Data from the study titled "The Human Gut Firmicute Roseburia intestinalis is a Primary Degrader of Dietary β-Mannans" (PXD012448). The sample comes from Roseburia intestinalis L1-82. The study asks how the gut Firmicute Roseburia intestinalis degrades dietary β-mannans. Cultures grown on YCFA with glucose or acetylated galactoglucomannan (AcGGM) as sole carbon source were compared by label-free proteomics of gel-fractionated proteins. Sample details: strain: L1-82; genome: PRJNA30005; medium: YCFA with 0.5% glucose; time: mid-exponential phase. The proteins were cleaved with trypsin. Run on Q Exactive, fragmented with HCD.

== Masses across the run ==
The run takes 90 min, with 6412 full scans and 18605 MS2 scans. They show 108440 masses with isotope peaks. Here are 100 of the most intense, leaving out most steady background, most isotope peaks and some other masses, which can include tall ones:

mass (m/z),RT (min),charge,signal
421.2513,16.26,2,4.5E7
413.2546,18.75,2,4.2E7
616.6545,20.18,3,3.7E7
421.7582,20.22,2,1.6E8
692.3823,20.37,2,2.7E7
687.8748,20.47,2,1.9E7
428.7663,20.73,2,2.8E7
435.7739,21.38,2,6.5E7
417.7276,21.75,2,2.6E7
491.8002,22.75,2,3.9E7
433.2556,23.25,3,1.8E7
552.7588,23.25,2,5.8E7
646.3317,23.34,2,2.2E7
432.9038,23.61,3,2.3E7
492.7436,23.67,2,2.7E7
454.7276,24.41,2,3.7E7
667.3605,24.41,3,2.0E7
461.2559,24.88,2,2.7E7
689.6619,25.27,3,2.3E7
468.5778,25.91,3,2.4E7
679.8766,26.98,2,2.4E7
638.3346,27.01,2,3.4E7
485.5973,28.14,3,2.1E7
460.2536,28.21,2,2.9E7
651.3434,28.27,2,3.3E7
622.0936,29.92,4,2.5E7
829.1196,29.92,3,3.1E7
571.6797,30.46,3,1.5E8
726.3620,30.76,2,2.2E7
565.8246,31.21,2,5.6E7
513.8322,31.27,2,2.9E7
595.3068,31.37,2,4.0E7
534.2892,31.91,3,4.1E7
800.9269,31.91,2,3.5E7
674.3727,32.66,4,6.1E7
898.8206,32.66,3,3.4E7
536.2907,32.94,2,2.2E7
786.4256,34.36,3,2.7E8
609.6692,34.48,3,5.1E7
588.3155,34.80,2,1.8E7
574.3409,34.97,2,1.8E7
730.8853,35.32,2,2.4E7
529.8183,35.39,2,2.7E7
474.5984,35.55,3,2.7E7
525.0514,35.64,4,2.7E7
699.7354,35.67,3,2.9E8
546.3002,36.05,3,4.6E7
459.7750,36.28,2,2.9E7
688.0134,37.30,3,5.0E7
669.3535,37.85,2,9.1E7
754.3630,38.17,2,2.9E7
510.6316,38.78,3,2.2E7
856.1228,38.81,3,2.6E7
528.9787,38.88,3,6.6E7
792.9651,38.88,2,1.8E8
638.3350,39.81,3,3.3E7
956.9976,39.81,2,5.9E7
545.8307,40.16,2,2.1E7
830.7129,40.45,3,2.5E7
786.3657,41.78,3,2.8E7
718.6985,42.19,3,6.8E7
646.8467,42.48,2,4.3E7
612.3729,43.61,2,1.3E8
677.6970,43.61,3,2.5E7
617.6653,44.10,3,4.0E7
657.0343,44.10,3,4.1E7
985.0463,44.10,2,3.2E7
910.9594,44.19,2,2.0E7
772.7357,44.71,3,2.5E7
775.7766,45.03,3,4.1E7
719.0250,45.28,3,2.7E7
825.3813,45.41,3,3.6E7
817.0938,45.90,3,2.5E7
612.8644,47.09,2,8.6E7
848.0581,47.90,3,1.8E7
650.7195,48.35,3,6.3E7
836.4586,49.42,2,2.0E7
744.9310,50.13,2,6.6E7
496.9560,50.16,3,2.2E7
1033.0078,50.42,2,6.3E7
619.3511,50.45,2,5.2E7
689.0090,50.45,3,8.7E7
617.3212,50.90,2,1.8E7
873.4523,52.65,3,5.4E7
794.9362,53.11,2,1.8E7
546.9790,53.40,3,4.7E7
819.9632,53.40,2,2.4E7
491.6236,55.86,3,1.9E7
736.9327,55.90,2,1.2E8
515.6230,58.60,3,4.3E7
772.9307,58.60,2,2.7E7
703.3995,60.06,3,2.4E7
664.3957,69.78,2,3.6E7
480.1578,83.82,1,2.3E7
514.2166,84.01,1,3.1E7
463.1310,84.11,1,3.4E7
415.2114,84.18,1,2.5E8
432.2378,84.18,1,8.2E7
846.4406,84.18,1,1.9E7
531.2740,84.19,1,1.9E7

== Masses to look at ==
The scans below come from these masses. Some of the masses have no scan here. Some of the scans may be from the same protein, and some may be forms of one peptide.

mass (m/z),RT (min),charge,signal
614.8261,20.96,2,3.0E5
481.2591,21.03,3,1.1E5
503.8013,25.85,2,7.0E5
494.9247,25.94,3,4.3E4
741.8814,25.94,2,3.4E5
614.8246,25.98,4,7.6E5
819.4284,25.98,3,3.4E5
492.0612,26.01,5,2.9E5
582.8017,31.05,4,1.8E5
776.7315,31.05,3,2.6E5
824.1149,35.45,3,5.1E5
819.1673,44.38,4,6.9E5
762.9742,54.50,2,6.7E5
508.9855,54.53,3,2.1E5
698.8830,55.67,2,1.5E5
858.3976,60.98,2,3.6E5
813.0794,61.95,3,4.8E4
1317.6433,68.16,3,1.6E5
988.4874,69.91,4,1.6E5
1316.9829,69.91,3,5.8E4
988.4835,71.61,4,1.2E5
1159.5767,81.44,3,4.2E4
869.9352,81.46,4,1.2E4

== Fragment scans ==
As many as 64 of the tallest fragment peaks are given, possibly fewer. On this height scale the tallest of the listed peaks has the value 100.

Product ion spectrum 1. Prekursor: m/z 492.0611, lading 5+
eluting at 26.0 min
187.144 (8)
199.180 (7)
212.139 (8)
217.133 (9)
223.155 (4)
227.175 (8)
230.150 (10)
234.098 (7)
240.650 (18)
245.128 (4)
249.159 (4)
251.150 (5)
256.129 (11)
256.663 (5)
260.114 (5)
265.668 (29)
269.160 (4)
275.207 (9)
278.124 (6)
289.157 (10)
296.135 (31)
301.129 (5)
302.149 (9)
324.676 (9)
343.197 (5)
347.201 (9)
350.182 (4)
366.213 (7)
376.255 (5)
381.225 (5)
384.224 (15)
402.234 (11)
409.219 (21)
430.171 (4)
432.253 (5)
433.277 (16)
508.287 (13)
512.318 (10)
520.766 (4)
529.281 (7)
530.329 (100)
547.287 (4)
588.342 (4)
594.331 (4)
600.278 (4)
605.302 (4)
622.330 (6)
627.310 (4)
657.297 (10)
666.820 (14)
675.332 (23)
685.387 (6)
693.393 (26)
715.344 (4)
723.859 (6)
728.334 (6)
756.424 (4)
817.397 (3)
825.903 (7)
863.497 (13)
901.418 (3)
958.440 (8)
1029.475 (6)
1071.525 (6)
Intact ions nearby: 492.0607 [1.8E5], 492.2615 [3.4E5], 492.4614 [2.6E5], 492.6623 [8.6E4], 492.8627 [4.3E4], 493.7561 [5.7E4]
What it could be:
1. GTHLVNAGGIHYEPFGIYPGTKK | firm
From: Methionine-binding lipoprotein MetQ (metQ, C7G9Q7)
Interpreted peaks: {"y5": 530.329, "b3": 296.135, "y5++": 265.668, "y6": 693.393, "b13++": 675.332, "b4": 409.219, "y4": 433.277, "PGTK internal": 384.224, "b13-NH3++": 666.820, "y8": 863.497, "b5": 508.287, "PGT internal": 256.129, "TK internal": 230.150, "y5-H2O": 512.318, "y2": 275.207, "PF-CO internal": 217.133, "PFG internal": 302.149, "y6++": 347.201, "TK-H2O internal": 212.139, "b11++": 529.281, "b16++": 825.903, "b14++": 723.859, "b3-H2O": 278.124, "b6": 622.330, "HL internal": 251.150, "y5-H2O++": 256.663, "y3": 376.255, "a4": 381.225, "y8++": 432.253, "HY internal": 301.129, "HYE internal": 430.171, "a6": 594.331, "b6-NH3": 605.302, "HL-CO internal": 223.155, "PF internal": 245.128, "b11-NH3++": 520.766, "b14-NH3++": 715.344, "b16-NH3++": 817.397}

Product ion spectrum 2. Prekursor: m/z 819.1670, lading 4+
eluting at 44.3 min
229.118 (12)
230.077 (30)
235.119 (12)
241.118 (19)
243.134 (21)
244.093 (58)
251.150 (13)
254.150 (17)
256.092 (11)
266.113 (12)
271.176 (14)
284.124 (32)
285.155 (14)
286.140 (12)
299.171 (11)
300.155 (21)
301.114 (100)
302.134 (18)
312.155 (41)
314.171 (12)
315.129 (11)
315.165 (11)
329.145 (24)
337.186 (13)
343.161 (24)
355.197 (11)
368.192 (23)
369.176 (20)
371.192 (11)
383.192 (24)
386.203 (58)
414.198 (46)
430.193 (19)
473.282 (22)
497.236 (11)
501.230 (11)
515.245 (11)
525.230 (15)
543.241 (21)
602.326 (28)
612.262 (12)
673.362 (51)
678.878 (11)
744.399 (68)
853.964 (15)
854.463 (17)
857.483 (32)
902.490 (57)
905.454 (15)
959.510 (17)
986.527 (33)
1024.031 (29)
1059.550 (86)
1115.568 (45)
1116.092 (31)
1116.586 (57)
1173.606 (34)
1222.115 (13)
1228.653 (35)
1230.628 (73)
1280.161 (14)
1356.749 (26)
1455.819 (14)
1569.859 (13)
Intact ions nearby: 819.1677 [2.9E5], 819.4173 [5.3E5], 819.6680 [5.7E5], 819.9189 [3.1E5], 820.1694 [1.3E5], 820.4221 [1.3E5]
What it could be:
1. DGAGLEATVNDIAENPHNVKIEELAAEQVAR | firm
From: Methionine-binding lipoprotein MetQ (metQ, C7G9Q7)
Interpreted peaks: {"b4": 301.114, "y19++": 1059.550, "y22++": 1230.628, "y7": 744.399, "a5": 386.203, "b3": 244.093, "y16++": 902.490, "y20++ M+1": 1116.586, "y6": 673.362, "b5": 414.198, "y10": 1115.568, "y11": 1228.653, "y21++": 1173.606, "y9": 986.527, "EAT-H2O internal": 284.124, "y8": 857.483, "y20++": 1116.092, "ND internal": 230.077, "y18++": 1024.031, "y5": 602.326, "y12": 1356.749, "VND internal": 329.145, "NDI internal": 343.161, "y4": 473.282, "b6": 543.241, "LE internal": 243.134, "GLE internal": 300.155, "TVND internal": 430.193, "EAT internal": 302.134, "y17++": 959.510, "y15++ M+1": 854.463, "y15++": 853.964, "b6-H2O": 525.230, "y23++": 1280.161, "y13": 1455.819, "y22-NH3++": 1222.115, "y14": 1569.859, "y6++": 337.186, "PH internal": 235.119, "LEA internal": 314.171, "DI internal": 229.118, "TVN internal": 315.165, "a6": 515.245, "QVA internal": 299.171, "AEN internal": 315.129, "y12++": 678.878, "AGLE internal": 371.192}

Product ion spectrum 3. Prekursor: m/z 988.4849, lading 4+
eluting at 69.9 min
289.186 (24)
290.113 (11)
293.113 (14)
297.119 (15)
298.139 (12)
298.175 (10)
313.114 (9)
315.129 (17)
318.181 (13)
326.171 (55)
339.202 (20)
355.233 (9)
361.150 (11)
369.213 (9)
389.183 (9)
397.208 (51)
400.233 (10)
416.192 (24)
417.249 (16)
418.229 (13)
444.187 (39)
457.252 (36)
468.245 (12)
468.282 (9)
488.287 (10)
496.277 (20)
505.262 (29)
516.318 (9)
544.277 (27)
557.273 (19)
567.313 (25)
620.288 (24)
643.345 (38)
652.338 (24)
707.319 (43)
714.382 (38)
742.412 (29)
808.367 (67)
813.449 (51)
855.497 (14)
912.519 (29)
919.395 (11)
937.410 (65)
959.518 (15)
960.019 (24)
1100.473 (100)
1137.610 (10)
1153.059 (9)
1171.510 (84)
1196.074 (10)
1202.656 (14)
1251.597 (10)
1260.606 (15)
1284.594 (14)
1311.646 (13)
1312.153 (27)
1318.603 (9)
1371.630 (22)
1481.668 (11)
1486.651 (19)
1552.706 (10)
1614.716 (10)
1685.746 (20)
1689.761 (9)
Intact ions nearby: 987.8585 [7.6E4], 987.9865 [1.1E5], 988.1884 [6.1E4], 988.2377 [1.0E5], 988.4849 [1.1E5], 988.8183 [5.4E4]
What it could be:
1. VAPEVAFVVLN(deam)GNYALQAGYSVAQDSLAYETSDSEAAK with an M+2 precursor | fair
2. VAPEVAFVVLNGN(deam)YALQAGYSVAQDSLAYETSDSEAAK with an M+2 precursor | speculative
3. VAPEVAFVVLNGNYALQAGYSVAQDSLAYETSDSEAAK with an M+3 precursor | speculative
The extra dalton could be deamidation or an isotope peak.
From: Methionine-binding lipoprotein MetQ (metQ, C7G9Q7)
Interpreted peaks, assuming the first: {"y10": 1100.473, "y11": 1171.510, "y8": 808.367, "y9": 937.410, "PEV internal": 326.171, "b8": 813.449, "b4": 397.208, "y7": 707.319, "b7": 714.382, "PEVAFV internal": 643.345, "y5": 505.262, "b9": 912.519, "PEVAF internal": 544.277, "b6": 567.313, "y6": 620.288, "y3": 289.186, "y13": 1371.630, "y16": 1685.746, "b5": 496.277, "y14": 1486.651, "AQD internal": 315.129, "VAFV internal": 417.249, "YE internal": 293.113, "y12": 1284.594, "y4": 418.229, "VAF internal": 318.181, "APE internal": 298.139, "y9-H2O": 919.395, "y15": 1614.716, "a4": 369.213, "a5": 468.282}

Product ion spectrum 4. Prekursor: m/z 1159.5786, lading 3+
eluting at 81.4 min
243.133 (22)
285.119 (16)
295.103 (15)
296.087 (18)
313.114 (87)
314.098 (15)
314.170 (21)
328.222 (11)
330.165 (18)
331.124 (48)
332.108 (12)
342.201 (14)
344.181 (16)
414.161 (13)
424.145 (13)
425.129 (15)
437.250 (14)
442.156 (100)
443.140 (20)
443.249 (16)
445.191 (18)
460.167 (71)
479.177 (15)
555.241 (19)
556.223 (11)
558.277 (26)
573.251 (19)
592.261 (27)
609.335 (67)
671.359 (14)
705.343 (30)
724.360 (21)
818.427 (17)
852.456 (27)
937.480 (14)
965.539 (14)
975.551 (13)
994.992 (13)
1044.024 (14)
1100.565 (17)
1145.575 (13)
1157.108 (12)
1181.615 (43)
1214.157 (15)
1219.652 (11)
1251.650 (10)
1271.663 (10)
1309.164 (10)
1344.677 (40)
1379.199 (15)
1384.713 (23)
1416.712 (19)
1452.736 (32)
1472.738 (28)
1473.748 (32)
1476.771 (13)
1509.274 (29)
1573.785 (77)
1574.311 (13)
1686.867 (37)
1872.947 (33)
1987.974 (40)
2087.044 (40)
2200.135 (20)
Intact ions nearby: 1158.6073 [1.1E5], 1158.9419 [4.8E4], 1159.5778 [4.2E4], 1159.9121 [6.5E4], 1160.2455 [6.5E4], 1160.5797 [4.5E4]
What it could be:
1. DNTEIFDTDLLIVDWLTQYSEIKDATYVR | firm
From: ABC transporter ATP-binding protein YbiT (ybiT_2, C7GD85)
Interpreted peaks: {"b4-H2O": 442.156, "b3-H2O": 313.114, "y13": 1573.785, "b4": 460.167, "y5": 609.335, "b3": 331.124, "y10": 1181.615, "y17": 2087.044, "y11": 1344.677, "y16": 1987.974, "y14": 1686.867, "y15": 1872.947, "y12 M+1": 1473.748, "y24++": 1452.736, "y25++": 1509.274, "y12": 1472.738, "y7": 852.456, "EI internal": 243.133, "y6": 724.360, "y18": 2200.135, "b4-NH3": 443.140, "b5": 573.251, "b5-H2O": 555.241, "DTDL internal": 445.191, "TDL internal": 330.165, "y18++": 1100.565, "TEI internal": 344.181, "TDLL internal": 443.249, "y23++": 1379.199, "FDTD internal": 479.177, "b3-NH3": 314.098, "y3": 437.250, "y8": 965.539, "y17++": 1044.024, "DLL internal": 342.201, "DTD internal": 332.108, "y19++": 1157.108, "b5-NH3": 556.223}

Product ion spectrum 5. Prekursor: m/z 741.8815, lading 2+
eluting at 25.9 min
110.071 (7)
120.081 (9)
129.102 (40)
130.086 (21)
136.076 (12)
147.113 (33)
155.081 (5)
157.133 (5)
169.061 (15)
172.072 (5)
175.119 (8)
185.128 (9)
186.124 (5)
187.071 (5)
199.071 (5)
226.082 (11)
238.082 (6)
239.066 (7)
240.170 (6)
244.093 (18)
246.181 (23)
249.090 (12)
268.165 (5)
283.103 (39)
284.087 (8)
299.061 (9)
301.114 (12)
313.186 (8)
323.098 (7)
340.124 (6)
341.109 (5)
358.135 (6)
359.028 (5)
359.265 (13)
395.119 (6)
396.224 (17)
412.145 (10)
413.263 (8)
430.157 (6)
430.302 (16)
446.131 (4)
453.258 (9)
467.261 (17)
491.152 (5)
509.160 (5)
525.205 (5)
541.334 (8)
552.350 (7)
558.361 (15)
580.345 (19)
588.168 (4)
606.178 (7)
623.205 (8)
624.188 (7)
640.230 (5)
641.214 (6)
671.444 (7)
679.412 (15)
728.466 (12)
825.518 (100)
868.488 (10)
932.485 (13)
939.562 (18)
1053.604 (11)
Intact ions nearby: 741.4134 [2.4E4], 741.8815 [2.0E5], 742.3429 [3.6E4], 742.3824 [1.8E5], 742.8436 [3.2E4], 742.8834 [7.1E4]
What it could be:
1. EGNENNPGIQALVK | firm
From: Methionine-binding lipoprotein MetQ (metQ, C7G9Q7)
Interpreted peaks: {"y8": 825.518, "y1-H2O": 129.102, "b3-H2O": 283.103, "y1": 147.113, "y2": 246.181, "y1-NH3": 130.086, "PGIQAL internal": 580.345, "y9": 939.562, "NE internal": 244.093, "PGIQ internal": 396.224, "PGIQA internal": 467.261, "y4": 430.302, "b2-H2O": 169.061, "y5": 558.361, "y3": 359.265, "b3": 301.114, "y7": 728.466, "y10": 1053.604, "NE-H2O internal": 226.082, "b4-H2O": 412.145, "AL internal": 185.128, "b3-NH3": 284.087, "IQA internal": 313.186, "y5-NH3": 541.334, "y8++": 413.263, "y6": 671.444, "b4": 430.157, "b6-NH3": 641.214, "NEN internal": 358.135, "NEN-H2O internal": 340.124, "b2": 187.071, "b6-H2O": 640.230, "GN internal": 172.072, "PG internal": 155.081, "PGI internal": 268.165, "AL-CO internal": 157.133}

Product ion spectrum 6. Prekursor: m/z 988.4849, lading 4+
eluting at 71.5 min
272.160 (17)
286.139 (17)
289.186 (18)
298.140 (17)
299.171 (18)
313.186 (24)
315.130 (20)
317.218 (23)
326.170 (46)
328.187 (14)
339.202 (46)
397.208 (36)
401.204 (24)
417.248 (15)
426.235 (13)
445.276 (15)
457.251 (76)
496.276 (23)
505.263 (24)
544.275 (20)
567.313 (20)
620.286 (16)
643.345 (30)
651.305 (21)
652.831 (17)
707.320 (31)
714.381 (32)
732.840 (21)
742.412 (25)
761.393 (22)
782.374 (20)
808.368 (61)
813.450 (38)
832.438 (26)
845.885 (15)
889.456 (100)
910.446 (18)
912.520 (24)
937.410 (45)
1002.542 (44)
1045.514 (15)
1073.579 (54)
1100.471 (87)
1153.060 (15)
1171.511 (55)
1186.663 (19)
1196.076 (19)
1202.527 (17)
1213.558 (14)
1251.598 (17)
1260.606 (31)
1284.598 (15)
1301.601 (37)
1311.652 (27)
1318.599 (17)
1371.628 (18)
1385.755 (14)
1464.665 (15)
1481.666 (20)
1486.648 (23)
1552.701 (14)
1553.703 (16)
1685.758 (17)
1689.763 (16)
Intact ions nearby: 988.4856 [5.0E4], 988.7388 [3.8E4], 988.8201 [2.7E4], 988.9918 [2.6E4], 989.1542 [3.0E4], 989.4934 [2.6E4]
What it could be:
1. VAPEVAFVVLN(deam)GNYALQAGYSVAQDSLAYETSDSEAAK with an M+2 precursor | fair
2. VAPEVAFVVLNGN(deam)YALQAGYSVAQDSLAYETSDSEAAK with an M+2 precursor | speculative
3. VAPEVAFVVLNGNYALQAGYSVAQDSLAYETSDSEAAK with an M+3 precursor | speculative
The extra dalton could be deamidation or an isotope peak.
From: Methionine-binding lipoprotein MetQ (metQ, C7G9Q7)
Interpreted peaks, assuming the first: {"y10": 1100.471, "y8": 808.368, "y11": 1171.511, "PEV internal": 326.170, "y9": 937.410, "b8": 813.450, "b4": 397.208, "b7": 714.381, "y7": 707.320, "PEVAFV internal": 643.345, "b9": 912.520, "ALQ internal": 313.186, "y5": 505.263, "y4-NH3": 401.204, "b5": 496.276, "y14": 1486.648, "b6": 567.313, "PEVAF internal": 544.275, "AQD internal": 315.130, "VAQ internal": 299.171, "y3": 289.186, "y13": 1371.628, "y3-NH3": 272.160, "APE internal": 298.140, "y16": 1685.758, "LN(deam)G internal": 286.139, "y6": 620.286, "y12": 1284.598, "VAFV internal": 417.248, "VLN(deam) internal": 328.187}

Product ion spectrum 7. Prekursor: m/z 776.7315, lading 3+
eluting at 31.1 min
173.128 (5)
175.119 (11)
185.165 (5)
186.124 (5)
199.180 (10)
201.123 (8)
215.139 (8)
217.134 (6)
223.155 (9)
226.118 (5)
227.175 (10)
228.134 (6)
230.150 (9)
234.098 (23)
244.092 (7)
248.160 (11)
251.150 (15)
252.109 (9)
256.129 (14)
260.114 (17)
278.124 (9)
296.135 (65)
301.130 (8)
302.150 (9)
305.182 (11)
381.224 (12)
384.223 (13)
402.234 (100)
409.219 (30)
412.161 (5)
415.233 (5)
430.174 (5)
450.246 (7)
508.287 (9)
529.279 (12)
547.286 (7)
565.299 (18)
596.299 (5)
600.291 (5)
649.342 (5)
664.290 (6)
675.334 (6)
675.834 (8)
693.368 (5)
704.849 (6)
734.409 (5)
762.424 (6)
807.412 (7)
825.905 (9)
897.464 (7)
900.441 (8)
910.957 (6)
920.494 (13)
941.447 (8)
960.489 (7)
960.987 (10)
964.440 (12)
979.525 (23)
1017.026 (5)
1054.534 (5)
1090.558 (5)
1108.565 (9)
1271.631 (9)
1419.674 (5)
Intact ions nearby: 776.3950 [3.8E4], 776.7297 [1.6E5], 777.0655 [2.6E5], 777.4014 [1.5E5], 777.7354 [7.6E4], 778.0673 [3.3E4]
Compared with scan 1, this peptide measures about 128.10 Da lighter. The peaks in common include that scan's b3, b4, b5, b11++, b13++ and b16++. Moved by the same mass: scan 1's y3 to 248.160 (y2 here), y4 to 305.182 (y3 here), y5 to 402.234 (y4 here), y6 to 565.299 (y5 here).
What it could be:
1. GTHLVNAGGIHYEPFGIYPGTK | firm
From: Methionine-binding lipoprotein MetQ (metQ, C7G9Q7)
Interpreted peaks: {"y4": 402.234, "b3": 296.135, "b4": 409.219, "y9": 979.525, "y5": 565.299, "HL internal": 251.150, "PGT internal": 256.129, "b10": 920.494, "y4-H2O": 384.223, "a4": 381.224, "b11++": 529.279, "y3": 305.182, "y2": 248.160, "y18++ M+1": 960.987, "b3-H2O": 278.124, "y11": 1271.631, "b5": 508.287, "HL-CO internal": 223.155, "PFG internal": 302.150, "y10": 1108.565, "y2-H2O": 230.150, "b16++": 825.905, "HY internal": 301.130, "b13++ M+1": 675.834, "y18++": 960.489, "y5-H2O": 547.286, "b9": 807.412, "y12++": 704.849, "GGI internal": 228.134, "y17++": 910.957, "b13++": 675.334, "PFGI internal": 415.233, "y19++": 1017.026, "HYE internal": 430.174, "b7": 693.368, "y10-H2O": 1090.558, "HYE-H2O internal": 412.161}

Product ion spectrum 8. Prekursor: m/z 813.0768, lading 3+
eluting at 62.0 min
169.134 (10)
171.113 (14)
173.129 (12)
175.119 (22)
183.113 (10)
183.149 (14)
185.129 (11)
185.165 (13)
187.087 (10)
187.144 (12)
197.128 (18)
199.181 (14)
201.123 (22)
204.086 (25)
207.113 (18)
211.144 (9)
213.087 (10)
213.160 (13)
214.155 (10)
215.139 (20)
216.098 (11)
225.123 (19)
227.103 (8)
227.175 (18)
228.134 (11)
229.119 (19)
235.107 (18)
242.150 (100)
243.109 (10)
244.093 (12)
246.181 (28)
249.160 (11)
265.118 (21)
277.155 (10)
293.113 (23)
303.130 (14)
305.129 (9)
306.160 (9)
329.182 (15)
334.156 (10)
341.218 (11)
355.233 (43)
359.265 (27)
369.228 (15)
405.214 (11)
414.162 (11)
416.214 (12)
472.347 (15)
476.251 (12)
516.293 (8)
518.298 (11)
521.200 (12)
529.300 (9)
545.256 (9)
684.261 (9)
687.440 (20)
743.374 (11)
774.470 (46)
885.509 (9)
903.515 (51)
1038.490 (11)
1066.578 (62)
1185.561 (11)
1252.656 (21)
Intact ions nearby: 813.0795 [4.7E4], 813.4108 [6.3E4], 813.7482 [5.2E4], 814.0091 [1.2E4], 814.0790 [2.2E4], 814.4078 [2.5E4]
What it could be:
1. IQLYAGNYDFWYESSQLLVK | firm
From: ABC transporter ATP-binding protein YbiT (ybiT_2, C7GD85)
Interpreted peaks: {"b2": 242.150, "y9": 1066.578, "y8": 903.515, "y7": 774.470, "b3": 355.233, "y2": 246.181, "y3": 359.265, "YE internal": 293.113, "y10": 1252.656, "YE-CO internal": 265.118, "y6": 687.440, "b2-NH3": 225.123, "LL internal": 227.175, "YA internal": 235.107, "YA-CO internal": 207.113, "SQL internal": 329.182, "y4": 472.347, "LL-CO internal": 199.181, "SSQ internal": 303.130, "LV-CO internal": 185.165, "LV internal": 213.160, "QLYA internal": 476.251, "SSQL internal": 416.214, "SQ internal": 216.098, "QLY internal": 405.214, "LY-CO internal": 249.160, "b9": 1038.490, "b10": 1185.561, "b4": 518.298, "b7-NH3": 743.374, "AGN internal": 243.109, "a2": 214.155, "LY internal": 277.155, "FW internal": 334.156, "y8-H2O": 885.509, "FW-CO internal": 306.160}

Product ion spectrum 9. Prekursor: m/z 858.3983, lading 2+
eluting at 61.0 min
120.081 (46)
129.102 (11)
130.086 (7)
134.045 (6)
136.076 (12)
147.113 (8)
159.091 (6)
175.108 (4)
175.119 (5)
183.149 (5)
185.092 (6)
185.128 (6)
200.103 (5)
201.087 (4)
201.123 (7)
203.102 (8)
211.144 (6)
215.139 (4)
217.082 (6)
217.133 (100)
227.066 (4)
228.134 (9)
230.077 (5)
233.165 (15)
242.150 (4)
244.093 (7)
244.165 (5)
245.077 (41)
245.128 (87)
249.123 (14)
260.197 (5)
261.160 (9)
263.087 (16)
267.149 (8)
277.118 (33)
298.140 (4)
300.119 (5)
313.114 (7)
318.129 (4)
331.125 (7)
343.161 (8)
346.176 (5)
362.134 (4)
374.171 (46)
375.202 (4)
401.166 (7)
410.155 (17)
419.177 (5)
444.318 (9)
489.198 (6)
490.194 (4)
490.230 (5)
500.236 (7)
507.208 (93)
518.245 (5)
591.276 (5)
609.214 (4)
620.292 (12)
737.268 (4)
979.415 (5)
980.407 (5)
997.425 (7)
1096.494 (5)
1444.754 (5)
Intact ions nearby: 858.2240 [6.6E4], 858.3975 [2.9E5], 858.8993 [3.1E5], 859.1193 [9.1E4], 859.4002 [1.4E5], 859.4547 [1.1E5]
What it could be:
1. FINDTYDGAVIPFED | firm
From: Methionine-binding lipoprotein MetQ (metQ, C7G9Q7)
Interpreted peaks: {"y4": 507.208, "PFE internal": 374.171, "imm. F": 120.081, "y2-H2O": 245.077, "y3": 410.155, "y2": 263.087, "a2": 233.165, "y5": 620.292, "imm. Y": 136.076, "b2": 261.160, "GAV internal": 228.134, "IND internal": 343.161, "b9": 997.425, "NDT internal": 331.125, "DGA internal": 244.093, "NDT-H2O internal": 313.114, "y1": 134.045, "y4-H2O": 489.198, "b4": 490.230, "b10": 1096.494, "b5": 591.276, "b9-NH3": 980.407, "b9-H2O": 979.415, "b3": 375.202}

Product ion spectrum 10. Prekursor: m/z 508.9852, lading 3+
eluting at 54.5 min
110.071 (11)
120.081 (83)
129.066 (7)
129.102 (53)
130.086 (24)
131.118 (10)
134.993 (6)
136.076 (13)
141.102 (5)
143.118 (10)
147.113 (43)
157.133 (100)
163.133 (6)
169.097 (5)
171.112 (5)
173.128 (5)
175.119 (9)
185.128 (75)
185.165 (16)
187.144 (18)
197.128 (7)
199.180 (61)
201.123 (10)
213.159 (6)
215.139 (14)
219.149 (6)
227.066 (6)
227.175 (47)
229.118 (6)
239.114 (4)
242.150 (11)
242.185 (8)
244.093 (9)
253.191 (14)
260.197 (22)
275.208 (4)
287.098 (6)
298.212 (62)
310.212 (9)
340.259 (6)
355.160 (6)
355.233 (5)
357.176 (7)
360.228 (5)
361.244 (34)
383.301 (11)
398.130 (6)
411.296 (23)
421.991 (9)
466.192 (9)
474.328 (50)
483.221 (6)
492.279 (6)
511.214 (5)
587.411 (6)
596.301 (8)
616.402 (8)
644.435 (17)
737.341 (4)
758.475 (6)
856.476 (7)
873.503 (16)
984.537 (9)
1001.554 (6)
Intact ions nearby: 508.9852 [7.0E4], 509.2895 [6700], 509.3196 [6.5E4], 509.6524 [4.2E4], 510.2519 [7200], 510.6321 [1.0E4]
What it could be:
1. ALLLLQDNGIITLK | firm
From: Methionine-binding lipoprotein MetQ (metQ, C7G9Q7)
Interpreted peaks: {"a2": 157.133, "b2": 185.128, "b3": 298.212, "LL-CO internal": 199.180, "y1-H2O": 129.102, "y4": 474.328, "LL internal": 227.175, "y1": 147.113, "y3": 361.244, "y1-NH3": 130.086, "b4": 411.296, "y2": 260.197, "IT-CO internal": 187.144, "y6": 644.435, "y8": 873.503, "IT internal": 215.139, "LQ internal": 242.150, "a4": 383.301, "GI-CO internal": 143.118, "QD internal": 244.093, "y9-NH3": 984.537, "y2-H2O": 242.185, "LQD internal": 357.176, "y8-NH3": 856.476, "IT-H2O internal": 197.128, "y9": 1001.554, "y9-H2O++": 492.279, "y7": 758.475, "LLL internal": 340.259, "y5": 587.411, "DNG internal": 287.098, "GI internal": 171.112, "LLQ internal": 355.233}

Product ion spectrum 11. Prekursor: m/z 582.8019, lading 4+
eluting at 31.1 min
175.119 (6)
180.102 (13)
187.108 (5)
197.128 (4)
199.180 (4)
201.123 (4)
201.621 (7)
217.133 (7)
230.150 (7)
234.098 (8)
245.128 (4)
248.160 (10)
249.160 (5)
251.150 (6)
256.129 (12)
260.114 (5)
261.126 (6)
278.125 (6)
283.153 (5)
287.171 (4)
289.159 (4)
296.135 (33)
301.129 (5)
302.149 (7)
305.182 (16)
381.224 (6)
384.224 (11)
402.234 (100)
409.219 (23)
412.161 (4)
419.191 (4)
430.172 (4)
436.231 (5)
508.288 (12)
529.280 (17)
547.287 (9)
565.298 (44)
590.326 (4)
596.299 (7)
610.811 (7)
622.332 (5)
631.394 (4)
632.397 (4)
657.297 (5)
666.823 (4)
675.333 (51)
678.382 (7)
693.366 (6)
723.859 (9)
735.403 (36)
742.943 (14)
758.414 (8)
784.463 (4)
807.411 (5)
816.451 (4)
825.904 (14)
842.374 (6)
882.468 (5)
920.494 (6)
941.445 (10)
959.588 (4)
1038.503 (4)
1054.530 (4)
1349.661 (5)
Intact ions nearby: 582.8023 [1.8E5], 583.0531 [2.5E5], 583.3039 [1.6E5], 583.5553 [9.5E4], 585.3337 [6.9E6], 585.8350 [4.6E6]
The same neutral mass as scan 7, in a different charge state and at about the same time. Recurring here: that scan's b10, b11++, b13++, b16++, y2, y3, y4 and y5.
What it could be:
1. GTHLVNAGGIHYEPFGIYPGTK | firm
From: Methionine-binding lipoprotein MetQ (metQ, C7G9Q7)
Interpreted peaks: {"y4": 402.234, "b13++": 675.333, "y5": 565.298, "y7": 735.403, "b3": 296.135, "b4": 409.219, "b11++": 529.280, "y3": 305.182, "b16++": 825.904, "PGT internal": 256.129, "b5": 508.288, "y4-H2O": 384.224, "y2": 248.160, "y5-H2O": 547.287, "b14++": 723.859, "PF-CO internal": 217.133, "y4++": 201.621, "y2-H2O": 230.150, "b12++": 610.811, "y6": 678.382, "PFG internal": 302.149, "a4": 381.224, "b3-H2O": 278.125, "b10": 920.494, "b7": 693.366, "HL internal": 251.150, "y5++": 283.153, "b6": 622.332, "HY internal": 301.129, "y8": 882.468, "b9": 807.411, "b13": 1349.661, "b13-NH3++": 666.823, "HYE internal": 430.172, "HYE-H2O internal": 412.161, "PF internal": 245.128, "YPGT internal": 419.191, "y3-H2O": 287.171}

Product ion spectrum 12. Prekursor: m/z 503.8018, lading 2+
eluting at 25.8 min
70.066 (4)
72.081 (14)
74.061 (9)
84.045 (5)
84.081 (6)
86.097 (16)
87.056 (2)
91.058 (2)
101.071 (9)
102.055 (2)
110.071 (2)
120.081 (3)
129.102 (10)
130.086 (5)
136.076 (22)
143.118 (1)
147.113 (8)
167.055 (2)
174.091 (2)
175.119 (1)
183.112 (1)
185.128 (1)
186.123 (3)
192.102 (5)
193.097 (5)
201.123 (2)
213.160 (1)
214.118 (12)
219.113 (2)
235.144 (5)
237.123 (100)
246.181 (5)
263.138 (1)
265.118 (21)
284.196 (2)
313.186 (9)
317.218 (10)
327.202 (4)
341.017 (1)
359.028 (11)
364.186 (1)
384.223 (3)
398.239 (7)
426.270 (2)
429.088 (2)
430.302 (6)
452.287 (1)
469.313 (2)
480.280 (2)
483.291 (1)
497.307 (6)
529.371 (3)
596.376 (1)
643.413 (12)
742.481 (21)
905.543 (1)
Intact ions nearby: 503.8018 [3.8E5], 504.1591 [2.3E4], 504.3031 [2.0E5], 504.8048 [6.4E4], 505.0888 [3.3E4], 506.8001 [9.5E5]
What it could be:
1. TYVNVIAVK | firm
From: Methionine-binding lipoprotein MetQ (metQ, C7G9Q7)
Interpreted peaks: {"a2": 237.123, "imm. Y": 136.076, "y7": 742.481, "b2": 265.118, "imm. L/I": 86.097, "imm. V": 72.081, "y6": 643.413, "VN internal": 214.118, "y1-H2O": 129.102, "y3": 317.218, "a1": 74.061, "VNV internal": 313.186, "y1": 147.113, "NVIA internal": 398.239, "imm. K-NH3": 84.081, "y4": 430.302, "y1-NH3": 130.086, "y2": 246.181, "YV-CO internal": 235.144, "NVI internal": 327.202, "VN-CO internal": 186.123, "y5": 529.371, "VIA internal": 284.196, "VNVI internal": 426.270, "imm. N": 87.056, "IA internal": 185.128, "y8": 905.543, "b3": 364.186, "YV internal": 263.138, "VI internal": 213.160}

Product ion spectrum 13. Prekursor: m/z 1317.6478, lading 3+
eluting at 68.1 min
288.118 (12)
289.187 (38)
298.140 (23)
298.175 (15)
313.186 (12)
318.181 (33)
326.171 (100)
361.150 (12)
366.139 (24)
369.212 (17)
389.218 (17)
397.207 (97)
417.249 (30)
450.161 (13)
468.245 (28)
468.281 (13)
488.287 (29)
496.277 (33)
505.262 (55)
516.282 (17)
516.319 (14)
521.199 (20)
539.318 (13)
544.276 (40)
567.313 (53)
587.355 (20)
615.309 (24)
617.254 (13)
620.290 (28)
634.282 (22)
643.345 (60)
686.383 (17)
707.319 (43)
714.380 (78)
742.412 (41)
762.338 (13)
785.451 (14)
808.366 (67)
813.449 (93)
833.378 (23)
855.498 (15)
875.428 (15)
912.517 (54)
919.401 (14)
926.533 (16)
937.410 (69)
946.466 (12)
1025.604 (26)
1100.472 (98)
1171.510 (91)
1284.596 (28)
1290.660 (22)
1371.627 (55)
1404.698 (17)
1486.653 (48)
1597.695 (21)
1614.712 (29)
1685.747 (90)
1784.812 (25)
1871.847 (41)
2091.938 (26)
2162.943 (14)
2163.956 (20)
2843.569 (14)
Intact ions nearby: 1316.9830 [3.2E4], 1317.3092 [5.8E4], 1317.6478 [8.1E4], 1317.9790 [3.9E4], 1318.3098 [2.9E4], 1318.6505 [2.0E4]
What it could be:
1. VAPEVAFVVLN(deam)GNYALQAGYSVAQDSLAYETSDSEAAK with an M+2 precursor | tentative
2. VAPEVAFVVLNGNYALQAGYSVAQDSLAYETSDSEAAK with an M+3 precursor | speculative
3. VAPEVAFVVLNGN(deam)YALQAGYSVAQDSLAYETSDSEAAK with an M+2 precursor | speculative
The extra dalton could be deamidation or an isotope peak.
From: Methionine-binding lipoprotein MetQ (metQ, C7G9Q7)
Interpreted peaks, assuming the first: {"PEV internal": 326.171, "y10": 1100.472, "b4": 397.207, "b8": 813.449, "y11": 1171.510, "y16": 1685.747, "b7": 714.380, "y9": 937.410, "y8": 808.366, "PEVAFV internal": 643.345, "y5": 505.262, "y13": 1371.627, "b9": 912.517, "b6": 567.313, "y14": 1486.653, "y7": 707.319, "y18": 1871.847, "PEVAF internal": 544.276, "y3": 289.187, "b5": 496.277, "VAF internal": 318.181, "VAFV internal": 417.249, "y15": 1614.712, "y12": 1284.596, "y6": 620.290, "y20": 2091.938, "b10": 1025.604, "y17": 1784.812, "APE internal": 298.140, "y12-NH3++": 634.282, "y15-NH3": 1597.695, "a4": 369.212, "a7": 686.383, "a8": 785.451, "y9-H2O": 919.401, "a6": 539.318, "a5": 468.281, "N(deam)GNY internal": 450.161, "ALQ internal": 313.186, "SEA internal": 288.118}

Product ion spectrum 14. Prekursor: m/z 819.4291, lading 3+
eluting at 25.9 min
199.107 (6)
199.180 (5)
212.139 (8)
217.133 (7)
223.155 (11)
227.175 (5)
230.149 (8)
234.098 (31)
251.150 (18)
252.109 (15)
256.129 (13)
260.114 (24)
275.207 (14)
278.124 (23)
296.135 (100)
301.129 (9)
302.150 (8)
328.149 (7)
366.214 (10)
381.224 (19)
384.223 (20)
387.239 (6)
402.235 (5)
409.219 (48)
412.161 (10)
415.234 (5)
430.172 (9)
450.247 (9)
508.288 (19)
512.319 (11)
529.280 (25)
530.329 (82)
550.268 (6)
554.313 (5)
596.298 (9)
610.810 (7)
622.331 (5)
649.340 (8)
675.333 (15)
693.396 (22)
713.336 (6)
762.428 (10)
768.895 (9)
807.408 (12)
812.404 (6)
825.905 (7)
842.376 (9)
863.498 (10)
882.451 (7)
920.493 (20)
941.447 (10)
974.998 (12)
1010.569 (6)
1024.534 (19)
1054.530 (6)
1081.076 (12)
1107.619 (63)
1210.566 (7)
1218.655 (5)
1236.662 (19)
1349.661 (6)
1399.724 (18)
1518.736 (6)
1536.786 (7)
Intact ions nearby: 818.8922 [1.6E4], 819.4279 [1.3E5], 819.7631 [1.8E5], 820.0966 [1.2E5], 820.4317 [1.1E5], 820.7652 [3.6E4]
The same neutral mass as scan 1, in a different charge state and at about the same time. Recurring here: scan 1's b6, b11++, b13++, b16++, y2, y5, y6 and y8.
What it could be:
1. GTHLVNAGGIHYEPFGIYPGTKK | firm
From: Methionine-binding lipoprotein MetQ (metQ, C7G9Q7)
Interpreted peaks: {"b3": 296.135, "y5": 530.329, "y10": 1107.619, "b4": 409.219, "b11++": 529.280, "b3-H2O": 278.124, "y6": 693.396, "b10": 920.493, "PGTK internal": 384.223, "y19++": 1024.534, "b5": 508.288, "a4": 381.224, "y11": 1236.662, "y12": 1399.724, "HL internal": 251.150, "b13++": 675.333, "y2": 275.207, "PGT internal": 256.129, "b9": 807.408, "y18++": 974.998, "y20++": 1081.076, "HL-CO internal": 223.155, "y5-H2O": 512.319, "y8": 863.498, "HYE-H2O internal": 412.161, "y13++": 768.895, "HYE internal": 430.172, "HY internal": 301.129, "TK internal": 230.149, "TK-H2O internal": 212.139, "PFG internal": 302.150, "y13": 1536.786, "b17++": 882.451, "b16++": 825.905, "b12++": 610.810, "y9": 1010.569, "b13": 1349.661, "PFGI internal": 415.234, "y10++": 554.313, "y11-H2O": 1218.655, "b6": 622.331}

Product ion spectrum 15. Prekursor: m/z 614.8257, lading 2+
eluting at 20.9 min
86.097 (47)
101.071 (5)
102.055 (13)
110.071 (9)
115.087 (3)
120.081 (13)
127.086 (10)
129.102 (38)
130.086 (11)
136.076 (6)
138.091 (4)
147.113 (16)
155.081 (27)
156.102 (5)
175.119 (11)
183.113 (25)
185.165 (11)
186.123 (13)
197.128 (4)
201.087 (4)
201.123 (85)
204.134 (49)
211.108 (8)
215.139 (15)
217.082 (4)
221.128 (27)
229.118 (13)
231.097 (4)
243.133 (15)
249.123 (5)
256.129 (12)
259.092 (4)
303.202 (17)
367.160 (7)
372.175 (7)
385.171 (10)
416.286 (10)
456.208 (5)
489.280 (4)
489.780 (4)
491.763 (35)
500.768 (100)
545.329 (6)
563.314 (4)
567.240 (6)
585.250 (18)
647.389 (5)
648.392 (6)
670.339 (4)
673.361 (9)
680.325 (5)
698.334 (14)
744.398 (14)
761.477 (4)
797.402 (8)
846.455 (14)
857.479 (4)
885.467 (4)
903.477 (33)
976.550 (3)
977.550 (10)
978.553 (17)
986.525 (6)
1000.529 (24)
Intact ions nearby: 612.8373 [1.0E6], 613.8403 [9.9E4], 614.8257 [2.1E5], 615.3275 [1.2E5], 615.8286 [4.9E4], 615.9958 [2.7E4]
What it could be:
1. EVPGTEAEIVGK | good
From: NlpC/P60 family protein (ROSINTL182_08003, C7GDK2)
Interpreted peaks: {"y10++": 500.768, "a2": 201.123, "y2": 204.134, "imm. L/I": 86.097, "y1-H2O": 129.102, "y10-H2O++": 491.763, "y9": 903.477, "PG internal": 155.081, "y10": 1000.529, "PGTEAE internal": 585.250, "y3": 303.202, "y1": 147.113, "EI-CO internal": 215.139, "EI internal": 243.133, "y8": 846.455, "y2-H2O": 186.123, "b2": 229.118, "a1": 102.055, "PGT internal": 256.129, "y1-NH3": 130.086, "y4": 416.286, "PGTE internal": 385.171, "PG-CO internal": 127.086, "b2-H2O": 211.108, "y5": 545.329, "PGTEA internal": 456.208, "VP internal": 197.128, "y9-H2O": 885.467, "TE internal": 231.097, "EA internal": 201.087}

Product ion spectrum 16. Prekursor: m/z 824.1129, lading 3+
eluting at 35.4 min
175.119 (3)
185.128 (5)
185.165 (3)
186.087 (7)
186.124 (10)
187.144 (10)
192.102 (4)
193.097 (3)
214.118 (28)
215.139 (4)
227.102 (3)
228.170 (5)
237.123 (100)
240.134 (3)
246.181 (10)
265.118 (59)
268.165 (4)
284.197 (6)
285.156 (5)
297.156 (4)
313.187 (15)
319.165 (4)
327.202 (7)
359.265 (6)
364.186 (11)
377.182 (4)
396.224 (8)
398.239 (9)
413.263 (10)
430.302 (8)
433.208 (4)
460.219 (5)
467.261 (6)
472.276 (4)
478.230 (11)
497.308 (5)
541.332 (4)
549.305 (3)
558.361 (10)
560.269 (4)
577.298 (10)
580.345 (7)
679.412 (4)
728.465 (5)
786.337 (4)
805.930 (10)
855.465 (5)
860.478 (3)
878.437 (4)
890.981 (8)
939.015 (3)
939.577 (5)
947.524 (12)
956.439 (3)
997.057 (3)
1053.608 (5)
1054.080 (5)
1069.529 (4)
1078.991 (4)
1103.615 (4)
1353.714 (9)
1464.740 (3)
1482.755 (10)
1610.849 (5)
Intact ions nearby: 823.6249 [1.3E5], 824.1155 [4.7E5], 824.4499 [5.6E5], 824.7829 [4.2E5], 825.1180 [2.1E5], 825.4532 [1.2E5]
Against scan 5, this peptide measures about 987.57 Da heavier. Recurring here: that scan's y2, y3, y4, y5, y7, y8++ and y10.
What it could be:
1. TYVNVIAVKEGNENNPGIQALVK | firm
From: Methionine-binding lipoprotein MetQ (metQ, C7G9Q7)
Interpreted peaks: {"a2": 237.123, "b2": 265.118, "VN internal": 214.118, "VNV internal": 313.187, "y18++": 947.524, "b4": 478.230, "b3": 364.186, "VN-CO internal": 186.124, "y5": 558.361, "y15++": 805.930, "b5": 577.298, "y8++": 413.263, "y2": 246.181, "y14": 1482.755, "NVIA internal": 398.239, "y13": 1353.714, "y17++": 890.981, "PGIQ internal": 396.224, "y4": 430.302, "PGIQAL internal": 580.345, "NVI internal": 327.202, "y3": 359.265, "PGIQA internal": 467.261, "VIA internal": 284.197, "y20++": 1054.080, "y16++": 855.465, "IA internal": 185.128, "b4-H2O": 460.219, "y7": 728.465, "y10": 1053.608, "y2-H2O": 228.170, "y15": 1610.849, "b5-NH3": 560.269, "YVN internal": 377.182, "y5-NH3": 541.332, "PGI internal": 268.165, "y21++": 1103.615, "y19++": 997.057, "y14-H2O": 1464.740, "a5": 549.305, "y18-NH3++": 939.015}

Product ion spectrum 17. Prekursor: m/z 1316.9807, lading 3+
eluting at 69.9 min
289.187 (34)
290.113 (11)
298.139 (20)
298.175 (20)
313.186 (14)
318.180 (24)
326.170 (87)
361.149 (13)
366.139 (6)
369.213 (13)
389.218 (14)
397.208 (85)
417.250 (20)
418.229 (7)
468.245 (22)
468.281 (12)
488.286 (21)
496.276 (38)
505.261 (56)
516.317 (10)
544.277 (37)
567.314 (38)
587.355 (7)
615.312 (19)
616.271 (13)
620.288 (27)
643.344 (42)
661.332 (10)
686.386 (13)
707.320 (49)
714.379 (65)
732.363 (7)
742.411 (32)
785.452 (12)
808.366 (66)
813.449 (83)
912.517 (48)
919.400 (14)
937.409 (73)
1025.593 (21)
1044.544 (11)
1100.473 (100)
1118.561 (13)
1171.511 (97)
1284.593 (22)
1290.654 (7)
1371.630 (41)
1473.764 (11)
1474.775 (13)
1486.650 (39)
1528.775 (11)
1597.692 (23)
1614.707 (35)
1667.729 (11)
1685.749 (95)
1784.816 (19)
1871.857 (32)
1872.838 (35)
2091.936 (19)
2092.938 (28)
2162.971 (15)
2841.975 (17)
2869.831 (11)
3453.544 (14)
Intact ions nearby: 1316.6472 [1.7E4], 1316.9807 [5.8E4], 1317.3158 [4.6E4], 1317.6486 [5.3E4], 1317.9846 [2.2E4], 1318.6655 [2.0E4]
What it could be:
1. VAPEVAFVVLN(deam)GNYALQAGYSVAQDSLAYETSDSEAAK | tentative
2. VAPEVAFVVLNGNYALQAGYSVAQDSLAYETSDSEAAK with an M+1 precursor | speculative
3. VAPEVAFVVLNGN(deam)YALQAGYSVAQDSLAYETSDSEAAK | speculative
The extra dalton could be deamidation or an isotope peak.
From: Methionine-binding lipoprotein MetQ (metQ, C7G9Q7)
Interpreted peaks, assuming the first: {"y10": 1100.473, "y11": 1171.511, "y16": 1685.749, "PEV internal": 326.170, "b4": 397.208, "b8": 813.449, "y9": 937.409, "y8": 808.366, "b7": 714.379, "y5": 505.261, "y7": 707.320, "b9": 912.517, "PEVAFV internal": 643.344, "y13": 1371.630, "y14": 1486.650, "b6": 567.314, "b5": 496.276, "PEVAF internal": 544.277, "y15": 1614.707, "y3": 289.187, "y18": 1871.857, "y20 M+1": 2092.938, "y6": 620.288, "VAF internal": 318.180, "y15-NH3": 1597.692, "y12": 1284.593, "b10": 1025.593, "VAFV internal": 417.250, "APE internal": 298.139, "y17": 1784.816, "y20": 2091.936, "y21": 2162.971, "y9-H2O": 919.400, "ALQ internal": 313.186, "a4": 369.213, "a7": 686.386, "a5": 468.281, "a8": 785.452, "b15-NH3": 1528.775, "y16-H2O": 1667.729, "y4": 418.229}

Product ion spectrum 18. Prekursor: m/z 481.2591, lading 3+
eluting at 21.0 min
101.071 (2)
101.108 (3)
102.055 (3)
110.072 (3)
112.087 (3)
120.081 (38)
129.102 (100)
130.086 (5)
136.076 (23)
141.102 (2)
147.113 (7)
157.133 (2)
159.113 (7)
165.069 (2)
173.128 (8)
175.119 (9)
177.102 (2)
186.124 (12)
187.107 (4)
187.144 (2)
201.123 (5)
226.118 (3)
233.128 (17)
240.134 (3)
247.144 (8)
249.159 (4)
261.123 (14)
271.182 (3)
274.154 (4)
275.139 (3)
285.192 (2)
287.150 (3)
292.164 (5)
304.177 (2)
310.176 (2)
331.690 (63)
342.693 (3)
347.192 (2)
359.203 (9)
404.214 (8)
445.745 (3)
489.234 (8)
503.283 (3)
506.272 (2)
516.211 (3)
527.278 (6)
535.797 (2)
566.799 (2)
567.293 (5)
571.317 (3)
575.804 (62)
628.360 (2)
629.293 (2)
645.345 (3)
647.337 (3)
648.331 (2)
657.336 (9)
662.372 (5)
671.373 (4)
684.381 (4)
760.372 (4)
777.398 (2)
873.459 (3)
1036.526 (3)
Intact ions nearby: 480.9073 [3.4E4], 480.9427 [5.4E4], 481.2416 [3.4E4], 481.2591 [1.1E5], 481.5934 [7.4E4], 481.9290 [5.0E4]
What it could be:
1. KYPYIDFRPSR | firm
From: ABC transporter ATP-binding protein YbiT (ybiT_2, C7GD85)
Interpreted peaks: {"y5++": 331.690, "y9++": 575.804, "imm. F": 120.081, "imm. Y": 136.076, "YP-CO internal": 233.128, "YP internal": 261.123, "y10++": 657.336, "y1": 175.119, "y3": 359.203, "PYID internal": 489.234, "y8++": 527.278, "b2": 292.164, "y9-NH3++": 567.293, "y5": 662.372, "b2-H2O": 274.154, "y6-NH3": 760.372, "y8-NH3": 1036.526, "a1": 101.108, "y5-NH3": 645.345, "y7-NH3": 873.459, "b2-NH3": 275.139, "imm. R-NH3": 112.087, "y7++": 445.745, "y6": 777.398, "y9-H2O++": 566.799, "FR internal": 304.177}

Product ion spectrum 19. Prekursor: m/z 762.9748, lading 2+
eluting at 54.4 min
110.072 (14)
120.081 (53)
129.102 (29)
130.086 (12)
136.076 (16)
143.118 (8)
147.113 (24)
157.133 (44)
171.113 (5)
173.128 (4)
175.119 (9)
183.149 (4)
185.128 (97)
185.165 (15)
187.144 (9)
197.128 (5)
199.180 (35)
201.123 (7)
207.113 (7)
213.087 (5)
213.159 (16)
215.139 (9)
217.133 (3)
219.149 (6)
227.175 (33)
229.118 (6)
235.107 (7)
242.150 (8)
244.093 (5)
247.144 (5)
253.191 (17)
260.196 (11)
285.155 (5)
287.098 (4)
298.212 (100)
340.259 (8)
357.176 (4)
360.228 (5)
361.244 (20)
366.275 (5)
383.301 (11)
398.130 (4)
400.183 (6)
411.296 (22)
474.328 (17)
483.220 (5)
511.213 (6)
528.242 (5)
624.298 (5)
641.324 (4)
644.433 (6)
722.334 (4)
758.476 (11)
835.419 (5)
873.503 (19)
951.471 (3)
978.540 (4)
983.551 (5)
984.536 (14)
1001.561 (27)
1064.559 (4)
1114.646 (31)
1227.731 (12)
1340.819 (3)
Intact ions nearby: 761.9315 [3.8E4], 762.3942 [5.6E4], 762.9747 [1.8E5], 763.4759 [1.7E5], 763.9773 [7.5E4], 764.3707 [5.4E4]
Same neutral mass as scan 10, in a different charge state and at about the same time. Shared peaks include that scan's y1, y2, y3, y4, y6, y7, y8 and y9.
What it could be:
1. ALLLLQDNGIITLK | firm
From: Methionine-binding lipoprotein MetQ (metQ, C7G9Q7)
Interpreted peaks: {"b3": 298.212, "b2": 185.128, "a2": 157.133, "LL-CO internal": 199.180, "LL internal": 227.175, "y10": 1114.646, "y1-H2O": 129.102, "y9": 1001.561, "y1": 147.113, "b4": 411.296, "y3": 361.244, "y8": 873.503, "y4": 474.328, "y9-NH3": 984.536, "y1-NH3": 130.086, "y11": 1227.731, "y2": 260.196, "a4": 383.301, "y7": 758.476, "IT internal": 215.139, "IT-CO internal": 187.144, "GI-CO internal": 143.118, "LLL internal": 340.259, "LQ internal": 242.150, "y6": 644.433, "DNGI internal": 400.183, "QD internal": 244.093, "NGI internal": 285.155, "y9-H2O": 983.551, "GI internal": 171.113, "IT-H2O internal": 197.128, "DNG internal": 287.098, "LQD internal": 357.176, "y12": 1340.819}

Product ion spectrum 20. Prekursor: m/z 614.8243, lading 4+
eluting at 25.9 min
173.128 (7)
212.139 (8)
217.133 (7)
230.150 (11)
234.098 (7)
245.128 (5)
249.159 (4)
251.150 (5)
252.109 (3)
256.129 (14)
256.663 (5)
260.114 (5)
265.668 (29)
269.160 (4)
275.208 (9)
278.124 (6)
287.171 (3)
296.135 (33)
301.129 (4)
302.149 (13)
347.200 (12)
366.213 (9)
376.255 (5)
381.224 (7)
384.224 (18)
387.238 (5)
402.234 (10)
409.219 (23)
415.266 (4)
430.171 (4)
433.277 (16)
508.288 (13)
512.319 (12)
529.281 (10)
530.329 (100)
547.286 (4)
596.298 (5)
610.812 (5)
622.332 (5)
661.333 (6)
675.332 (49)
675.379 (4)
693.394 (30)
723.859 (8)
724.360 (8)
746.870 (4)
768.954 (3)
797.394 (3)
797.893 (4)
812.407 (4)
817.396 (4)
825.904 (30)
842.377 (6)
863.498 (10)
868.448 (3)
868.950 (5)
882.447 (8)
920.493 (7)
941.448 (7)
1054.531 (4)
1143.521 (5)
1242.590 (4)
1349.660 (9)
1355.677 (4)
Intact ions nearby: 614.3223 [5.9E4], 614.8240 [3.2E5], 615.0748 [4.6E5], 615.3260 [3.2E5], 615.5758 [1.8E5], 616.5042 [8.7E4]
The same neutral mass as scan 1, in a different charge state and at about the same time. Shared peaks include scan 1's y2, y3, y4, y5, y5++, y6, y6++ and y8.
What it could be:
1. GTHLVNAGGIHYEPFGIYPGTKK | firm
From: Methionine-binding lipoprotein MetQ (metQ, C7G9Q7)
Interpreted peaks: {"y5": 530.329, "b13++": 675.332, "b3": 296.135, "y6": 693.394, "b16++": 825.904, "y5++": 265.668, "b4": 409.219, "PGTK internal": 384.224, "y4": 433.277, "PGT internal": 256.129, "PFG internal": 302.149, "b5": 508.288, "y6++": 347.200, "y5-H2O": 512.319, "TK internal": 230.150, "y8": 863.498, "b11++": 529.281, "b13": 1349.660, "y2": 275.208, "b17++": 882.447, "b14++ M+1": 724.360, "b14++": 723.859, "TK-H2O internal": 212.139, "PF-CO internal": 217.133, "a4": 381.224, "b10": 920.493, "b3-H2O": 278.124, "y3": 376.255, "y5-H2O++": 256.663, "HL internal": 251.150, "PF internal": 245.128, "b12++": 610.812, "b6": 622.332, "y4-H2O": 415.266, "HY internal": 301.129, "HYE internal": 430.171, "b15++ M+1": 797.893, "GTK-H2O internal": 269.160, "y6-H2O": 675.379, "b16-NH3++": 817.396, "b15++": 797.394, "GTK internal": 287.171}

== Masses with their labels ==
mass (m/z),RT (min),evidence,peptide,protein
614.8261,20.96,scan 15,EVPGTEAEIVGK,NlpC/P60 family protein (C7GDK2)
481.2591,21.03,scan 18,KYPYIDFRPSR,ABC transporter ATP-binding protein YbiT (C7GD85)
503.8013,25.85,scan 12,TYVNVIAVK,metQ
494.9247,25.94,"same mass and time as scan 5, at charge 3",EGNENNPGIQALVK,metQ
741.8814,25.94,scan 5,EGNENNPGIQALVK,metQ
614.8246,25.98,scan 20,GTHLVNAGGIHYEPFGIYPGTKK,metQ
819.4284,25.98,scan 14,GTHLVNAGGIHYEPFGIYPGTKK,metQ
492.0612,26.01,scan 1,GTHLVNAGGIHYEPFGIYPGTKK,metQ
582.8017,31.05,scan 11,GTHLVNAGGIHYEPFGIYPGTK,metQ
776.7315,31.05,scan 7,GTHLVNAGGIHYEPFGIYPGTK,metQ
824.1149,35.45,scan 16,TYVNVIAVKEGNENNPGIQALVK,metQ
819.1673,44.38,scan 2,DGAGLEATVNDIAENPHNVKIEELAAEQVAR,metQ
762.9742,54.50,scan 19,ALLLLQDNGIITLK,metQ
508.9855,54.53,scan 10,ALLLLQDNGIITLK,metQ
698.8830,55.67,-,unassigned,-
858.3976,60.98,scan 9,FINDTYDGAVIPFED,metQ
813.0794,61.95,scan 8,IQLYAGNYDFWYESSQLLVK,ABC transporter ATP-binding protein YbiT (C7GD85)
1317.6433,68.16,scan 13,VAPEVAFVVLN(deam)GNYALQAGYSVAQDSLAYETSDSEAAK with an M+2 precursor (uncertain),metQ
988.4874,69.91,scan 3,VAPEVAFVVLN(deam)GNYALQAGYSVAQDSLAYETSDSEAAK with an M+2 precursor (uncertain),metQ
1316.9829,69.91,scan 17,VAPEVAFVVLN(deam)GNYALQAGYSVAQDSLAYETSDSEAAK (uncertain),metQ
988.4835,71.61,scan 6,VAPEVAFVVLN(deam)GNYALQAGYSVAQDSLAYETSDSEAAK with an M+2 precursor (uncertain),metQ
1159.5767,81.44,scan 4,DNTEIFDTDLLIVDWLTQYSEIKDATYVR,ABC transporter ATP-binding protein YbiT (C7GD85)
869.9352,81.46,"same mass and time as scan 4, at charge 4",DNTEIFDTDLLIVDWLTQYSEIKDATYVR,ABC transporter ATP-binding protein YbiT (C7GD85)

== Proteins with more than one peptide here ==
- Scans 1, 2, 3, 5, 6, 7, 9, 10, 11, 12, 13, 14, 16, 17, 19 and 20: 9 peptides of Methionine-binding lipoprotein MetQ (metQ, C7G9Q7). These scans cover residues 137-159, 182-287 and 297-311 of its 311 residues.
- Scans 4, 8 and 18: 3 peptides of ABC transporter ATP-binding protein YbiT (ybiT_2, C7GD85). These scans cover residues 230-249, 303-313 and 390-418 of its 546 residues.